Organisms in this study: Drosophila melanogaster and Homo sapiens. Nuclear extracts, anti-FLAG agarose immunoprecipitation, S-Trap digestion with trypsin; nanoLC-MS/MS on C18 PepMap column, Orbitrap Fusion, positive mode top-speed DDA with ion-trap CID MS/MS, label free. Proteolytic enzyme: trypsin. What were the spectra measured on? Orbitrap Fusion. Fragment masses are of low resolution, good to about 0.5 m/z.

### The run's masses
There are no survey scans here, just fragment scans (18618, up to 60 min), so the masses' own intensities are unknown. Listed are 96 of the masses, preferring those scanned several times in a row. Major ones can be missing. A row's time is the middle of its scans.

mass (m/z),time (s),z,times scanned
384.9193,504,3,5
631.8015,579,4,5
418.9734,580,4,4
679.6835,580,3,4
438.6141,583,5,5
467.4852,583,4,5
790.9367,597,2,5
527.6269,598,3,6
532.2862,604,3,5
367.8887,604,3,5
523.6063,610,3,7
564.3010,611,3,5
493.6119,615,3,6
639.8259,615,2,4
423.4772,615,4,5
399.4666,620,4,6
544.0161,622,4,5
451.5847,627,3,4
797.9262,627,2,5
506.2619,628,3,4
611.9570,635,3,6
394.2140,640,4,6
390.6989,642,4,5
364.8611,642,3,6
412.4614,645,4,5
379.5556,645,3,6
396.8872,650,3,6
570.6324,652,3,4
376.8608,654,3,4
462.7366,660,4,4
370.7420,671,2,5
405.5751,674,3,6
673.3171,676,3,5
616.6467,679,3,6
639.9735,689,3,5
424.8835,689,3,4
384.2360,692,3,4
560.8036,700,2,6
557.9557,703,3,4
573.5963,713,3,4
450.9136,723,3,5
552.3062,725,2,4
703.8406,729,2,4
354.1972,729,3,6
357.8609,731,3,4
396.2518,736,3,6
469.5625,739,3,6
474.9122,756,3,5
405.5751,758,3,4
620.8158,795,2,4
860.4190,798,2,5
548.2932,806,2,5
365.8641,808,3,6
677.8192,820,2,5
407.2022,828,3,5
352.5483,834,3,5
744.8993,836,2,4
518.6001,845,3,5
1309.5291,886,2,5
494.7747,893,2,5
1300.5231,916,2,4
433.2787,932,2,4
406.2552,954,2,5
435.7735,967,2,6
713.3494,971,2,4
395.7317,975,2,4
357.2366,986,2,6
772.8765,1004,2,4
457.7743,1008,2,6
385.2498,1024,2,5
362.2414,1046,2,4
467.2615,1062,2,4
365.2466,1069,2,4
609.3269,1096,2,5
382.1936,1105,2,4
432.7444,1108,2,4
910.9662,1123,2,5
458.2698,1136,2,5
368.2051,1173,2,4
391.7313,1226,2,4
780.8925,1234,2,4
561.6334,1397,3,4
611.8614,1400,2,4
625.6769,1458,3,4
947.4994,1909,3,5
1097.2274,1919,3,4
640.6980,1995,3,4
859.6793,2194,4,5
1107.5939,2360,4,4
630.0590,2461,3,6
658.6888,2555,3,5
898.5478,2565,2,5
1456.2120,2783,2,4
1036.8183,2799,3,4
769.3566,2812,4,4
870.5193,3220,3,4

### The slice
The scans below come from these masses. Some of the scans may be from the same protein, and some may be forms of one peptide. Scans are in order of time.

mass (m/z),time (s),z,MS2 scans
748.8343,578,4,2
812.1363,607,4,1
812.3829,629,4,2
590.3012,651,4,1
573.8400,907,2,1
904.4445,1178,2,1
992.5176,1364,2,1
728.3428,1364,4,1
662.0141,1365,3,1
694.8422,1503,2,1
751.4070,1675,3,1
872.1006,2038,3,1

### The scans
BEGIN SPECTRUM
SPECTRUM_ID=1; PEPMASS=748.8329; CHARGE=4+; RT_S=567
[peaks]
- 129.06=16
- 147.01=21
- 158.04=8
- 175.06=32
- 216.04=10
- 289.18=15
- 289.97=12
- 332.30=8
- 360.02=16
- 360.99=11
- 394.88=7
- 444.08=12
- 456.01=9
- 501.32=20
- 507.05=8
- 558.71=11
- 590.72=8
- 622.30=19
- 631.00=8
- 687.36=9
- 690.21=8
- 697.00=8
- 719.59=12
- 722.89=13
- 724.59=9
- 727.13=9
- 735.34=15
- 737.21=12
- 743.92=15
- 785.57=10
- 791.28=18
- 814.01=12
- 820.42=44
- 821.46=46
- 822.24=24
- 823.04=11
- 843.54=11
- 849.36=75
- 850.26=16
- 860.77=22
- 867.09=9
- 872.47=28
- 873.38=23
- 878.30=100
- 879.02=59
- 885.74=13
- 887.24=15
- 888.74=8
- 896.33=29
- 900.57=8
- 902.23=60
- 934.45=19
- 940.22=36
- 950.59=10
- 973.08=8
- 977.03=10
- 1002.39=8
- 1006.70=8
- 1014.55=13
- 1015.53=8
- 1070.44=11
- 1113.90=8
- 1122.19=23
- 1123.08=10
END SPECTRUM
Assigned peaks:
m/z 622.30: y6
m/z 887.24: y8
m/z 1002.39: y9
m/z 558.71: y10^2
m/z 722.89: y13^2
m/z 950.59: y17^2
m/z 820.42: y22^3
m/z 849.36: y23^3
m/z 878.30: y24^3
m/z 902.23: y25^3
m/z 289.18: b3
m/z 360.02: b4
m/z 724.59: b14^2
m/z 1122.19: b21^2
m/z 147.01: a2
m/z 158.04: y1-NH3 or b2-NH3
m/z 175.06: y1 or b2
m/z 940.22: y26^3 or b27^3
Likeliest peptide: SSNASSSQSQEEKPTSQLNN(+0.98)HQDASSSR
Posterior probability: 60%
Other possibilities: SSNASSSQSQEEKPTSQLN(+0.98)NHQDASSSR (confidence 30%)
Positional isomers that this scan does not fully resolve.

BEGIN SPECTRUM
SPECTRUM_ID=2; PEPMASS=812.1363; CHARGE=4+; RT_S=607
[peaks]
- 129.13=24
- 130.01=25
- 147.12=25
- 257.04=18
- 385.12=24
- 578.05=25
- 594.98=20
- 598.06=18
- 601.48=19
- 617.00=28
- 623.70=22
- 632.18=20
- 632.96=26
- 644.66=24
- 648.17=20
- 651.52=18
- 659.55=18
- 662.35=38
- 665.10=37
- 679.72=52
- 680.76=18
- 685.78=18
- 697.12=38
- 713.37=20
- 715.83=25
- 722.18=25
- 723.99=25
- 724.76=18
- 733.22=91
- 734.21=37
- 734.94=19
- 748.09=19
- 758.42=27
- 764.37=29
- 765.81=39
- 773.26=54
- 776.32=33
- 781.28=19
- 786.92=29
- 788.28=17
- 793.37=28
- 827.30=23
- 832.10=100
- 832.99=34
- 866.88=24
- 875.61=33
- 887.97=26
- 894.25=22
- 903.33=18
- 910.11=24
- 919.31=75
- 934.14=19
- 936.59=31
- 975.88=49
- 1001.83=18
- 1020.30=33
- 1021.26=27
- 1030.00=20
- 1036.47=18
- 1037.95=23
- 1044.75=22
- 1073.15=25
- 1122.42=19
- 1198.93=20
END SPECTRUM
Assigned peaks:
m/z 147.12: y1
m/z 632.18: y5
m/z 733.22: y6
m/z 919.31: y8
m/z 1020.30: y9
m/z 648.17: y12^2
m/z 875.61: b17^2
m/z 975.88: b19^2
m/z 776.32: b23^3
m/z 130.01: y1-NH3
m/z 385.12: y3-H2O
m/z 765.81: b15-H2O^2
m/z 832.10: y7 or b16^2
m/z 734.21: y6 isotope
Likeliest peptide: KVSNTASTTSHMTTTNSSNSSTTSVTTQQQK
Posterior probability: 90%
Other possibilities: none

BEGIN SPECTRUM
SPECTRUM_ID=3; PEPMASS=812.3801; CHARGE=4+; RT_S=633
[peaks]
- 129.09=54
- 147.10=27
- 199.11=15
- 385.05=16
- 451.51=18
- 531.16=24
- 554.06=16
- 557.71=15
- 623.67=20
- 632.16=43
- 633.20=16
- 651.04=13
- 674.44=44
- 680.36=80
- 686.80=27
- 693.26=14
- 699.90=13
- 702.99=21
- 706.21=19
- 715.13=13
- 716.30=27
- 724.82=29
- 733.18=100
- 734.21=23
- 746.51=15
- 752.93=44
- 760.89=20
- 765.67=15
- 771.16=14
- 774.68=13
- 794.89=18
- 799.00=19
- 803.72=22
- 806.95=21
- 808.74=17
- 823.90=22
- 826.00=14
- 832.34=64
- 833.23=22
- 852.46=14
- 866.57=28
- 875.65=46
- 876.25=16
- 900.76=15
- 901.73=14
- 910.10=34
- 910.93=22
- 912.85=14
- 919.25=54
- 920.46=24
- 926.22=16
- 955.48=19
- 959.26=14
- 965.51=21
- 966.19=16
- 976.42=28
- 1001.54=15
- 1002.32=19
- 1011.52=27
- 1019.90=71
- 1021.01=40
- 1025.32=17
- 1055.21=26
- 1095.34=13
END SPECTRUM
Assigned peaks:
m/z 147.10: y1
m/z 531.16: y4
m/z 632.16: y5
m/z 733.18: y6
m/z 832.34: y7
m/z 919.25: y8
m/z 1001.54: y19^2
m/z 557.71: b11^2
m/z 774.68: b15^2
m/z 875.65: b17^2
m/z 976.42: b19^2
m/z 1019.90: b20^2
m/z 680.36: b20^3
m/z 129.09: y1-H2O
m/z 385.05: y3-H2O
m/z 716.30: y6-NH3
m/z 1002.32: y9-H2O
m/z 910.10: b18-H2O^2
m/z 633.20: y5 isotope
m/z 734.21: y6 isotope
m/z 833.23: y7 isotope
Likeliest peptide: KVSNTASTTSHMTTTNSSN(+0.98)SSTTSVTTQQQK
Posterior probability: 35%
Other possibilities: KVSNTASTTSHMTTTN(+0.98)SSNSSTTSVTTQQQK (confidence 30%); KVSN(+0.98)TASTTSHMTTTNSSNSSTTSVTTQQQK (confidence 20%)
Positional isomers that this scan does not fully resolve.

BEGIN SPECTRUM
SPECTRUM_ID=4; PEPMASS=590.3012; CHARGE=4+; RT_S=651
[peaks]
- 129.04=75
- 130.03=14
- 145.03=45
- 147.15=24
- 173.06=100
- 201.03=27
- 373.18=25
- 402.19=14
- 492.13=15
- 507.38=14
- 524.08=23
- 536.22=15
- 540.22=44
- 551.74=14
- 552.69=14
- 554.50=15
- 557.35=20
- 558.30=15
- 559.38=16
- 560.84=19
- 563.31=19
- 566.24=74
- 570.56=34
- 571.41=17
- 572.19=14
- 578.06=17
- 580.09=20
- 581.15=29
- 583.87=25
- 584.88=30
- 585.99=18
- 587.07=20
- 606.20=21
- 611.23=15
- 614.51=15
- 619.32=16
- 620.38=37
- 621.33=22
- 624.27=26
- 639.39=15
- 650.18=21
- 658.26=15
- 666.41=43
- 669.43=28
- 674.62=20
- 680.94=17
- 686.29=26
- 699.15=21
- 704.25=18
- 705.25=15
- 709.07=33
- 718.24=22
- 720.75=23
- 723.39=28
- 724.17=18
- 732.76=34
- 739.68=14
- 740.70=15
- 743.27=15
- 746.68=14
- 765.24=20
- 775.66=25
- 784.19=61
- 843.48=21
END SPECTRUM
Assigned peaks:
m/z 147.15: y1
m/z 373.18: y3
m/z 614.51: y5
m/z 743.27: y6
m/z 709.07: y12^2
m/z 173.06: b2
m/z 536.22: b11^2
m/z 129.04: y1-H2O
m/z 145.03: a2
Likeliest peptide: TAQGNASSKPENETTVEKLPEK
Posterior probability: 99%
Other possibilities: none

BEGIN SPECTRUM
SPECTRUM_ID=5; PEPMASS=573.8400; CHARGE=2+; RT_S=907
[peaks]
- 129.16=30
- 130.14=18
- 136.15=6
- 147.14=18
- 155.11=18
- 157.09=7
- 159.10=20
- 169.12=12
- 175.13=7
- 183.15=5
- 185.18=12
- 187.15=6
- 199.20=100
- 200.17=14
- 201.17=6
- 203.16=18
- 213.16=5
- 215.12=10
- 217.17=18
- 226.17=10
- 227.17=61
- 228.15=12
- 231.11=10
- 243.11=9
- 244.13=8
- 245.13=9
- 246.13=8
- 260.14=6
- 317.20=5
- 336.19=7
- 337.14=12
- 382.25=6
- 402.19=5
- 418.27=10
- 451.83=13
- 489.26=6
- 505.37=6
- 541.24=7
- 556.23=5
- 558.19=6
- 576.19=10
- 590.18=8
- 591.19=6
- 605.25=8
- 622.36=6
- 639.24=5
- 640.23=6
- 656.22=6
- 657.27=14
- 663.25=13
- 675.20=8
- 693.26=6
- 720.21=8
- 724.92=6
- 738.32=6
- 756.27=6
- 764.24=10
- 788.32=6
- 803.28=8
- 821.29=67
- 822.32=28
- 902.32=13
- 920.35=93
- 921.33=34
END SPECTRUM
Assigned peaks:
m/z 147.14: y1
m/z 317.20: y3
m/z 418.27: y4
m/z 489.26: y5
m/z 576.19: y6
m/z 663.25: y7
m/z 764.24: y8
m/z 821.29: y9
m/z 920.35: y10
m/z 227.17: b2
m/z 129.16: y1-H2O
m/z 558.19: y6-H2O
m/z 803.28: y9-H2O
m/z 902.32: y10-H2O
m/z 640.23: b7-H2O
m/z 199.20: a2
m/z 822.32: y9 isotope
m/z 921.33: y10 isotope
Likeliest peptide: IIVGTSSATAVK
Posterior probability: 99%
Other possibilities: none

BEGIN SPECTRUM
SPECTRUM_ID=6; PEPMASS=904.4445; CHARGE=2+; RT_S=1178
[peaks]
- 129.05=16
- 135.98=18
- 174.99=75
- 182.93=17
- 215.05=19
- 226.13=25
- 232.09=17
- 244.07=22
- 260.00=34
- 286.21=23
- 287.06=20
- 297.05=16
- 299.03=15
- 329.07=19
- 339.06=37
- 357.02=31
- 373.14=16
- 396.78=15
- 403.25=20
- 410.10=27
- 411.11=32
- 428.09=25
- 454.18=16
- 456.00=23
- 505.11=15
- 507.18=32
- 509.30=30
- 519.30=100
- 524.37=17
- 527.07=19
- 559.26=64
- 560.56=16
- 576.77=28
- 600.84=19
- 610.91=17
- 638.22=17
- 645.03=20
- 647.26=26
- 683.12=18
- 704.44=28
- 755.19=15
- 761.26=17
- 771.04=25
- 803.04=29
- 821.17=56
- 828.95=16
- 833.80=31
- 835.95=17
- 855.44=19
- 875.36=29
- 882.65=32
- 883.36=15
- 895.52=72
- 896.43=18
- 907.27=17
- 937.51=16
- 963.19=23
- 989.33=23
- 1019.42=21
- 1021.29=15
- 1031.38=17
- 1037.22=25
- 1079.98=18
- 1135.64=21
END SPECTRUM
Assigned peaks:
m/z 174.99: y1
m/z 403.25: y3
m/z 559.26: y4
m/z 821.17: y6
m/z 1037.22: y8
m/z 519.30: y8^2
m/z 576.77: y9^2
m/z 833.80: y14^2
m/z 244.07: b3
m/z 357.02: b4
m/z 428.09: b5
m/z 527.07: b6
m/z 771.04: b8
m/z 339.06: b4-H2O
m/z 410.10: b5-H2O
m/z 638.22: b7-H2O
m/z 329.07: a4
m/z 895.52: precursor-H2O^2
Likeliest peptide: AATIAVEDTDFDRVER
Posterior probability: 99%
Other possibilities: none

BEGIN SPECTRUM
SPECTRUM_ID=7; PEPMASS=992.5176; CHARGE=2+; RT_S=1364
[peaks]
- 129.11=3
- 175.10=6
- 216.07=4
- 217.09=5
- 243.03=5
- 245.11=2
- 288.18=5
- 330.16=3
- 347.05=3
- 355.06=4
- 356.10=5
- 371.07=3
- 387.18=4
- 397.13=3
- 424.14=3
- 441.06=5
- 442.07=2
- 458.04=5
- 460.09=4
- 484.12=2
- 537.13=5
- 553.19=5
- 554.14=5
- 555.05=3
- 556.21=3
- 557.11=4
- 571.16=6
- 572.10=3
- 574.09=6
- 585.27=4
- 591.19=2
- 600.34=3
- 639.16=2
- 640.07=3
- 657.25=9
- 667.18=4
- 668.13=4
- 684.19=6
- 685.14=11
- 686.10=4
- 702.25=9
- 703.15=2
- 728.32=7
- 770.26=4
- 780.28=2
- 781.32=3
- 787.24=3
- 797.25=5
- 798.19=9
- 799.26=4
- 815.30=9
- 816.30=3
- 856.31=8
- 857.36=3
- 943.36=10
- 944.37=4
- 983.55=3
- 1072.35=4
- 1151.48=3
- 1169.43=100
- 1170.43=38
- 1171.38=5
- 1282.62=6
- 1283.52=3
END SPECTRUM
Assigned peaks:
m/z 175.10: y1
m/z 288.18: y2
m/z 387.18: y3
m/z 600.34: y5
m/z 657.25: y6
m/z 728.32: y7
m/z 856.31: y9
m/z 943.36: y10
m/z 1072.35: y11
m/z 1169.43: y12
m/z 1282.62: y13
m/z 245.11: b2
m/z 460.09: b5
m/z 574.09: b6
m/z 702.25: b7
m/z 815.30: b8
m/z 781.32: y8-H2O
m/z 1151.48: y12-H2O
m/z 371.07: b4-H2O
m/z 556.21: b6-H2O
m/z 557.11: b6-NH3
m/z 684.19: b7-H2O
m/z 685.14: b7-NH3
m/z 797.25: b8-H2O
m/z 798.19: b8-NH3
m/z 217.09: a2
m/z 787.24: a8
m/z 686.10: b7-NH3 isotope
m/z 703.15: b7 isotope
m/z 816.30: b8 isotope
m/z 857.36: y9 isotope
m/z 944.37: y10 isotope
m/z 1170.43: y12 isotope
m/z 1283.52: y13 isotope
Likeliest peptide: MLSGANQLPESGAAGNVVIR
Posterior probability: 99%
Other possibilities: none

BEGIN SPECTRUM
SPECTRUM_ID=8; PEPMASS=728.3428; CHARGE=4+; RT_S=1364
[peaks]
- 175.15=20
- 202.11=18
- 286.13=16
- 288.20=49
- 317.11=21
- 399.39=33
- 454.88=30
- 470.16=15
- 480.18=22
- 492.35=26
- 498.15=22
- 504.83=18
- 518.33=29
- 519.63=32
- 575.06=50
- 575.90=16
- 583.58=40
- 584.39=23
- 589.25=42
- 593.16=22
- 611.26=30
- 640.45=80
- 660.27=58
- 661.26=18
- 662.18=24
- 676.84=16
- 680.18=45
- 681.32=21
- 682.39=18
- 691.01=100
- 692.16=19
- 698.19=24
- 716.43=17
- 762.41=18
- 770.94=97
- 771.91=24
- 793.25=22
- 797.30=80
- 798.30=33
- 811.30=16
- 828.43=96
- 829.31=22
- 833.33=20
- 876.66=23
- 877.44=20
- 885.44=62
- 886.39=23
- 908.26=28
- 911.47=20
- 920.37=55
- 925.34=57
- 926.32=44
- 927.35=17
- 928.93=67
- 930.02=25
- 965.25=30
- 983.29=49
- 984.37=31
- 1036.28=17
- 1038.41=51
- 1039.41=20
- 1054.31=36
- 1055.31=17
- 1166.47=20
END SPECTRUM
Assigned peaks:
m/z 175.15: y1
m/z 288.20: y2
m/z 518.33: y4
m/z 589.25: y5
m/z 660.27: y6
m/z 797.30: y7
m/z 399.39: y7^2
m/z 1038.41: y9
m/z 1166.47: y10
m/z 640.45: y11^2
m/z 691.01: y12^2
m/z 770.94: y13^2
m/z 828.43: y14^2
m/z 885.44: y15^2
m/z 928.93: y16^2
m/z 498.15: b4
m/z 611.26: b5
m/z 698.19: b6
m/z 811.30: b7
m/z 480.18: b4-H2O
m/z 593.16: b5-H2O
m/z 680.18: b6-H2O
m/z 793.25: b7-H2O
m/z 1036.28: b10-NH3
m/z 908.26: b8-NH3 or y8-NH3
m/z 925.34: y8 or b8
m/z 661.26: y6 isotope
m/z 681.32: b6-H2O isotope
m/z 798.30: y7 isotope
m/z 1039.41: y9 isotope
Likeliest peptide: EC(+57.02)AHLSLNGASNDC(+57.02)TLQLQHAATELR isolated at M+1
Posterior probability: 90%
Other possibilities: none

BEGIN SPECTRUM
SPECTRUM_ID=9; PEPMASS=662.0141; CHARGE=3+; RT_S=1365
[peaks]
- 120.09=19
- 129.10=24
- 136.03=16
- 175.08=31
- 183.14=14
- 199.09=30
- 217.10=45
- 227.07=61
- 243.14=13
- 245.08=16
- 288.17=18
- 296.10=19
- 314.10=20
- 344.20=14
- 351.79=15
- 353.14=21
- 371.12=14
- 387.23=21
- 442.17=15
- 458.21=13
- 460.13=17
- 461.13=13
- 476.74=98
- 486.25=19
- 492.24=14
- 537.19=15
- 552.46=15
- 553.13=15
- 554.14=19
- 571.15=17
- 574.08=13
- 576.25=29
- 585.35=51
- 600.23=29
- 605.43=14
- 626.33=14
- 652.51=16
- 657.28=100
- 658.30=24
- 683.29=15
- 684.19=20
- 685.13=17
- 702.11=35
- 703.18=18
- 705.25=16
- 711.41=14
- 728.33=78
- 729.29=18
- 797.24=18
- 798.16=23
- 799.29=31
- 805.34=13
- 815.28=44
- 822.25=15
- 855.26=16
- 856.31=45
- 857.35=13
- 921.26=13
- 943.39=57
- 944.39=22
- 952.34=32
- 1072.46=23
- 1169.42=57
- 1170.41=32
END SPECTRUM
The same neutral mass as scan 7, at another charge and at about the same time. The peaks in common include that scan's y3, y5, y6, y7, y9, y10, y11 and y12.
Assigned peaks:
m/z 175.08: y1
m/z 288.17: y2
m/z 387.23: y3
m/z 486.25: y4
m/z 600.23: y5
m/z 657.28: y6
m/z 728.33: y7
m/z 856.31: y9
m/z 943.39: y10
m/z 1072.46: y11
m/z 537.19: y11^2
m/z 1169.42: y12
m/z 585.35: y12^2
m/z 245.08: b2
m/z 460.13: b5
m/z 574.08: b6
m/z 702.11: b7
m/z 815.28: b8
m/z 227.07: b2-H2O
m/z 314.10: b3-H2O
m/z 371.12: b4-H2O
m/z 442.17: b5-H2O
m/z 797.24: b8-H2O
m/z 217.10: a2
m/z 798.16: y16^2 or b8-NH3
m/z 799.29: y8 or b17^2
m/z 658.30: y6 isotope
m/z 703.18: b7 isotope
m/z 729.29: y7 isotope
m/z 857.35: y9 isotope
m/z 944.39: y10 isotope
m/z 1170.41: y12 isotope
Likeliest peptide: MLSGANQLPESGAAGNVVIR
Posterior probability: 99%
Other possibilities: none

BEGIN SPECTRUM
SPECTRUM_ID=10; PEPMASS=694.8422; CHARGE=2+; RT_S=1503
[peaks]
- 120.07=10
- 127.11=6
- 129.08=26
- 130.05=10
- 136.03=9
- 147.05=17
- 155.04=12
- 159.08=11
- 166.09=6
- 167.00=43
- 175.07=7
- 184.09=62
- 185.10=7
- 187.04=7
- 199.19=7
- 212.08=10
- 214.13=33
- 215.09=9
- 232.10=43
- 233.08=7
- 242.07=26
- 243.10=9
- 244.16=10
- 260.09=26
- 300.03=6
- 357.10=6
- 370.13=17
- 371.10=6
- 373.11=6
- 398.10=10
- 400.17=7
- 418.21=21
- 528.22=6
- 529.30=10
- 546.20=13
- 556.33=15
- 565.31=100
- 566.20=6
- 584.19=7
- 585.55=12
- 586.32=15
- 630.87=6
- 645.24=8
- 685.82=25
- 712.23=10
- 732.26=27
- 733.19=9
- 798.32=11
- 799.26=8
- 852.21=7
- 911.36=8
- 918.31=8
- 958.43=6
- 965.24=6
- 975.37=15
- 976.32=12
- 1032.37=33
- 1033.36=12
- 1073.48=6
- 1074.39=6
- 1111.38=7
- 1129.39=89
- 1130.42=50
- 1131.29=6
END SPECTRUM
Assigned peaks:
m/z 147.05: y1
m/z 418.21: y4
m/z 546.20: y5
m/z 732.26: y6
m/z 918.31: y7
m/z 975.37: y8
m/z 1032.37: y9
m/z 565.31: y10^2
m/z 630.87: y11^2
m/z 357.10: b3
m/z 129.08: y1-H2O
m/z 400.17: y4-H2O
m/z 528.22: y5-H2O
m/z 958.43: y8-NH3
m/z 556.33: y10-H2O^2
m/z 232.10: a2
m/z 242.07: y2-H2O or b2-H2O
m/z 260.09: y2 or b2
m/z 1129.39: y10 or b10
m/z 685.82: precursor-H2O^2
m/z 159.08: imm. W
m/z 733.19: y6 isotope
m/z 976.32: y8 isotope
m/z 1033.36: y9 isotope
Likeliest peptide: QMPGGWWQGTLK
Posterior probability: 98%
Other possibilities: none

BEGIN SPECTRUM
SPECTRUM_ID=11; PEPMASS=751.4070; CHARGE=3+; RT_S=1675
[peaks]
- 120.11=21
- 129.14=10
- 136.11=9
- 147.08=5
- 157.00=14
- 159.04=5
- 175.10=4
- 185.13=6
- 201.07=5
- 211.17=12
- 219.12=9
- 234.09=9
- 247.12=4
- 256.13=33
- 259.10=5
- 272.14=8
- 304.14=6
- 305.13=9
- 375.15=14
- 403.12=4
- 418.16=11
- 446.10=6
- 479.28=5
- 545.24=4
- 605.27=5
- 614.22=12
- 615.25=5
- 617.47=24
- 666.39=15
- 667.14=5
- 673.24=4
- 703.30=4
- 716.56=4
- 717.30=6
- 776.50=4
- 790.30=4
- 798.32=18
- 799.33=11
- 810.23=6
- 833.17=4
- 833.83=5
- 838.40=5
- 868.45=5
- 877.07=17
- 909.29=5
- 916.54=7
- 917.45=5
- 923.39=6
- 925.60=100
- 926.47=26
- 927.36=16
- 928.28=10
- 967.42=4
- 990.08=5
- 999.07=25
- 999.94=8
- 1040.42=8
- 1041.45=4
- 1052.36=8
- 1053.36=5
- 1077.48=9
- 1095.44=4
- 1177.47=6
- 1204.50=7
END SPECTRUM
Assigned peaks:
m/z 147.08: y1
m/z 234.09: y2
m/z 305.13: y3
m/z 418.16: y4
m/z 259.10: y5^2
m/z 614.22: y6
m/z 798.32: y8
m/z 1040.42: y10
m/z 1177.47: y11
m/z 877.07: y16^2
m/z 925.60: y17^2
m/z 617.47: y17^3
m/z 999.07: y18^2
m/z 666.39: y18^3
m/z 1077.48: y20^2
m/z 157.00: b2
m/z 256.13: b3
m/z 403.12: b4
m/z 375.15: a4
m/z 673.24: a7
m/z 120.11: imm. F
m/z 615.25: y6 isotope
m/z 799.33: y8 isotope
m/z 1041.45: y10 isotope
Likeliest peptide: VGVFPSNFVQHIEPSPVLASK
Posterior probability: 99%
Other possibilities: none

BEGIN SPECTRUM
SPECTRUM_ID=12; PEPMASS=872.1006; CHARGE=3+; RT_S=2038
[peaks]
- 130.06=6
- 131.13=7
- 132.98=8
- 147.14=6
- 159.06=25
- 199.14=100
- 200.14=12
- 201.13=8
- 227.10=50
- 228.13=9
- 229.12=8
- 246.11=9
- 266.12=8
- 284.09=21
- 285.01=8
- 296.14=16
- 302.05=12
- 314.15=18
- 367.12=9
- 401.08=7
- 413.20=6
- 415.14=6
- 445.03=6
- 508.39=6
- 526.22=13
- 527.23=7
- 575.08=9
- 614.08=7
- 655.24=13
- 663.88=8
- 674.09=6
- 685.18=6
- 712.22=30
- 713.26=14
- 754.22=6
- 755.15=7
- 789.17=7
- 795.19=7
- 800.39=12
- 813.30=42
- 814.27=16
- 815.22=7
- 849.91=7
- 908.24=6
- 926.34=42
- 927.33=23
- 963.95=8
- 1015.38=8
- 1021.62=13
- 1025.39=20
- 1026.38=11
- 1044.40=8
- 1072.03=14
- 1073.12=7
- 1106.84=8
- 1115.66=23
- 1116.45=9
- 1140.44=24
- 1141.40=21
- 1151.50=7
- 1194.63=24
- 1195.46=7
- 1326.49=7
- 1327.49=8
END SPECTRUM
Assigned peaks:
m/z 147.14: y1
m/z 284.09: y2
m/z 413.20: y3
m/z 526.22: y4
m/z 655.24: y5
m/z 712.22: y6
m/z 813.30: y7
m/z 926.34: y8
m/z 1025.39: y9
m/z 1140.44: y10
m/z 1326.49: y11
m/z 663.88: y11^2
m/z 800.39: y13^2
m/z 849.91: y14^2
m/z 963.95: y16^2
m/z 1021.62: y17^2
m/z 1072.03: y18^2
m/z 1115.66: y19^2
m/z 1194.63: y21^2
m/z 227.10: b2
m/z 314.15: b3
m/z 1015.38: b10
m/z 130.06: y1-NH3
m/z 266.12: y2-H2O
m/z 296.14: b3-H2O
m/z 367.12: b4-H2O
m/z 199.14: a2
m/z 159.06: imm. W
m/z 713.26: y6 isotope
m/z 814.27: y7 isotope
m/z 927.33: y8 isotope
m/z 1026.38: y9 isotope
m/z 1141.40: y10 isotope
Likeliest peptide: LLSASTDNNVC(+57.02)IWDVLTGELEHK
Posterior probability: 99%
Other possibilities: none

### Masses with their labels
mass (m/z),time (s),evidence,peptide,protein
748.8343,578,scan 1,SSNASSSQSQEEKPTSQLNN(+0.98)HQDASSSR (site uncertain),cindr
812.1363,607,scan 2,KVSNTASTTSHMTTTNSSNSSTTSVTTQQQK,cindr
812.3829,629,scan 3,KVSNTASTTSHMTTTNSSN(+0.98)SSTTSVTTQQQK (site uncertain),cindr
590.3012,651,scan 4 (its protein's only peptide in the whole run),TAQGNASSKPENETTVEKLPEK,MIP04239p (B9ER00) (rests on one peptide)
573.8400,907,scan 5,IIVGTSSATAVK,Rbbp5
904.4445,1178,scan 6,AATIAVEDTDFDRVER,cindr
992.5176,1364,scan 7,MLSGANQLPESGAAGNVVIR,cindr
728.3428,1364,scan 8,EC(+57.02)AHLSLNGASNDC(+57.02)TLQLQHAATELR isolated at M+1,IntS14
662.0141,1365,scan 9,MLSGANQLPESGAAGNVVIR,cindr
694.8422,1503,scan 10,QMPGGWWQGTLK,cindr
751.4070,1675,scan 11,VGVFPSNFVQHIEPSPVLASK,cindr
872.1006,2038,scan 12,LLSASTDNNVC(+57.02)IWDVLTGELEHK,Rbbp5

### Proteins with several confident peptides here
- Scans 1, 2, 3, 6, 7, 9, 10 and 11: 6 peptides of SD08724p (cindr, Q7YU85). These scans cover residues 34-45, 139-159, 333-363, 549-568, 570-585 and 800-827 of its 880 residues.
- Scans 5 and 12: 2 peptides of Retinoblastoma-binding protein 5 homolog (Rbbp5, Q9VPH8). These scans cover residues 81-103 and 190-201 of its 489 residues.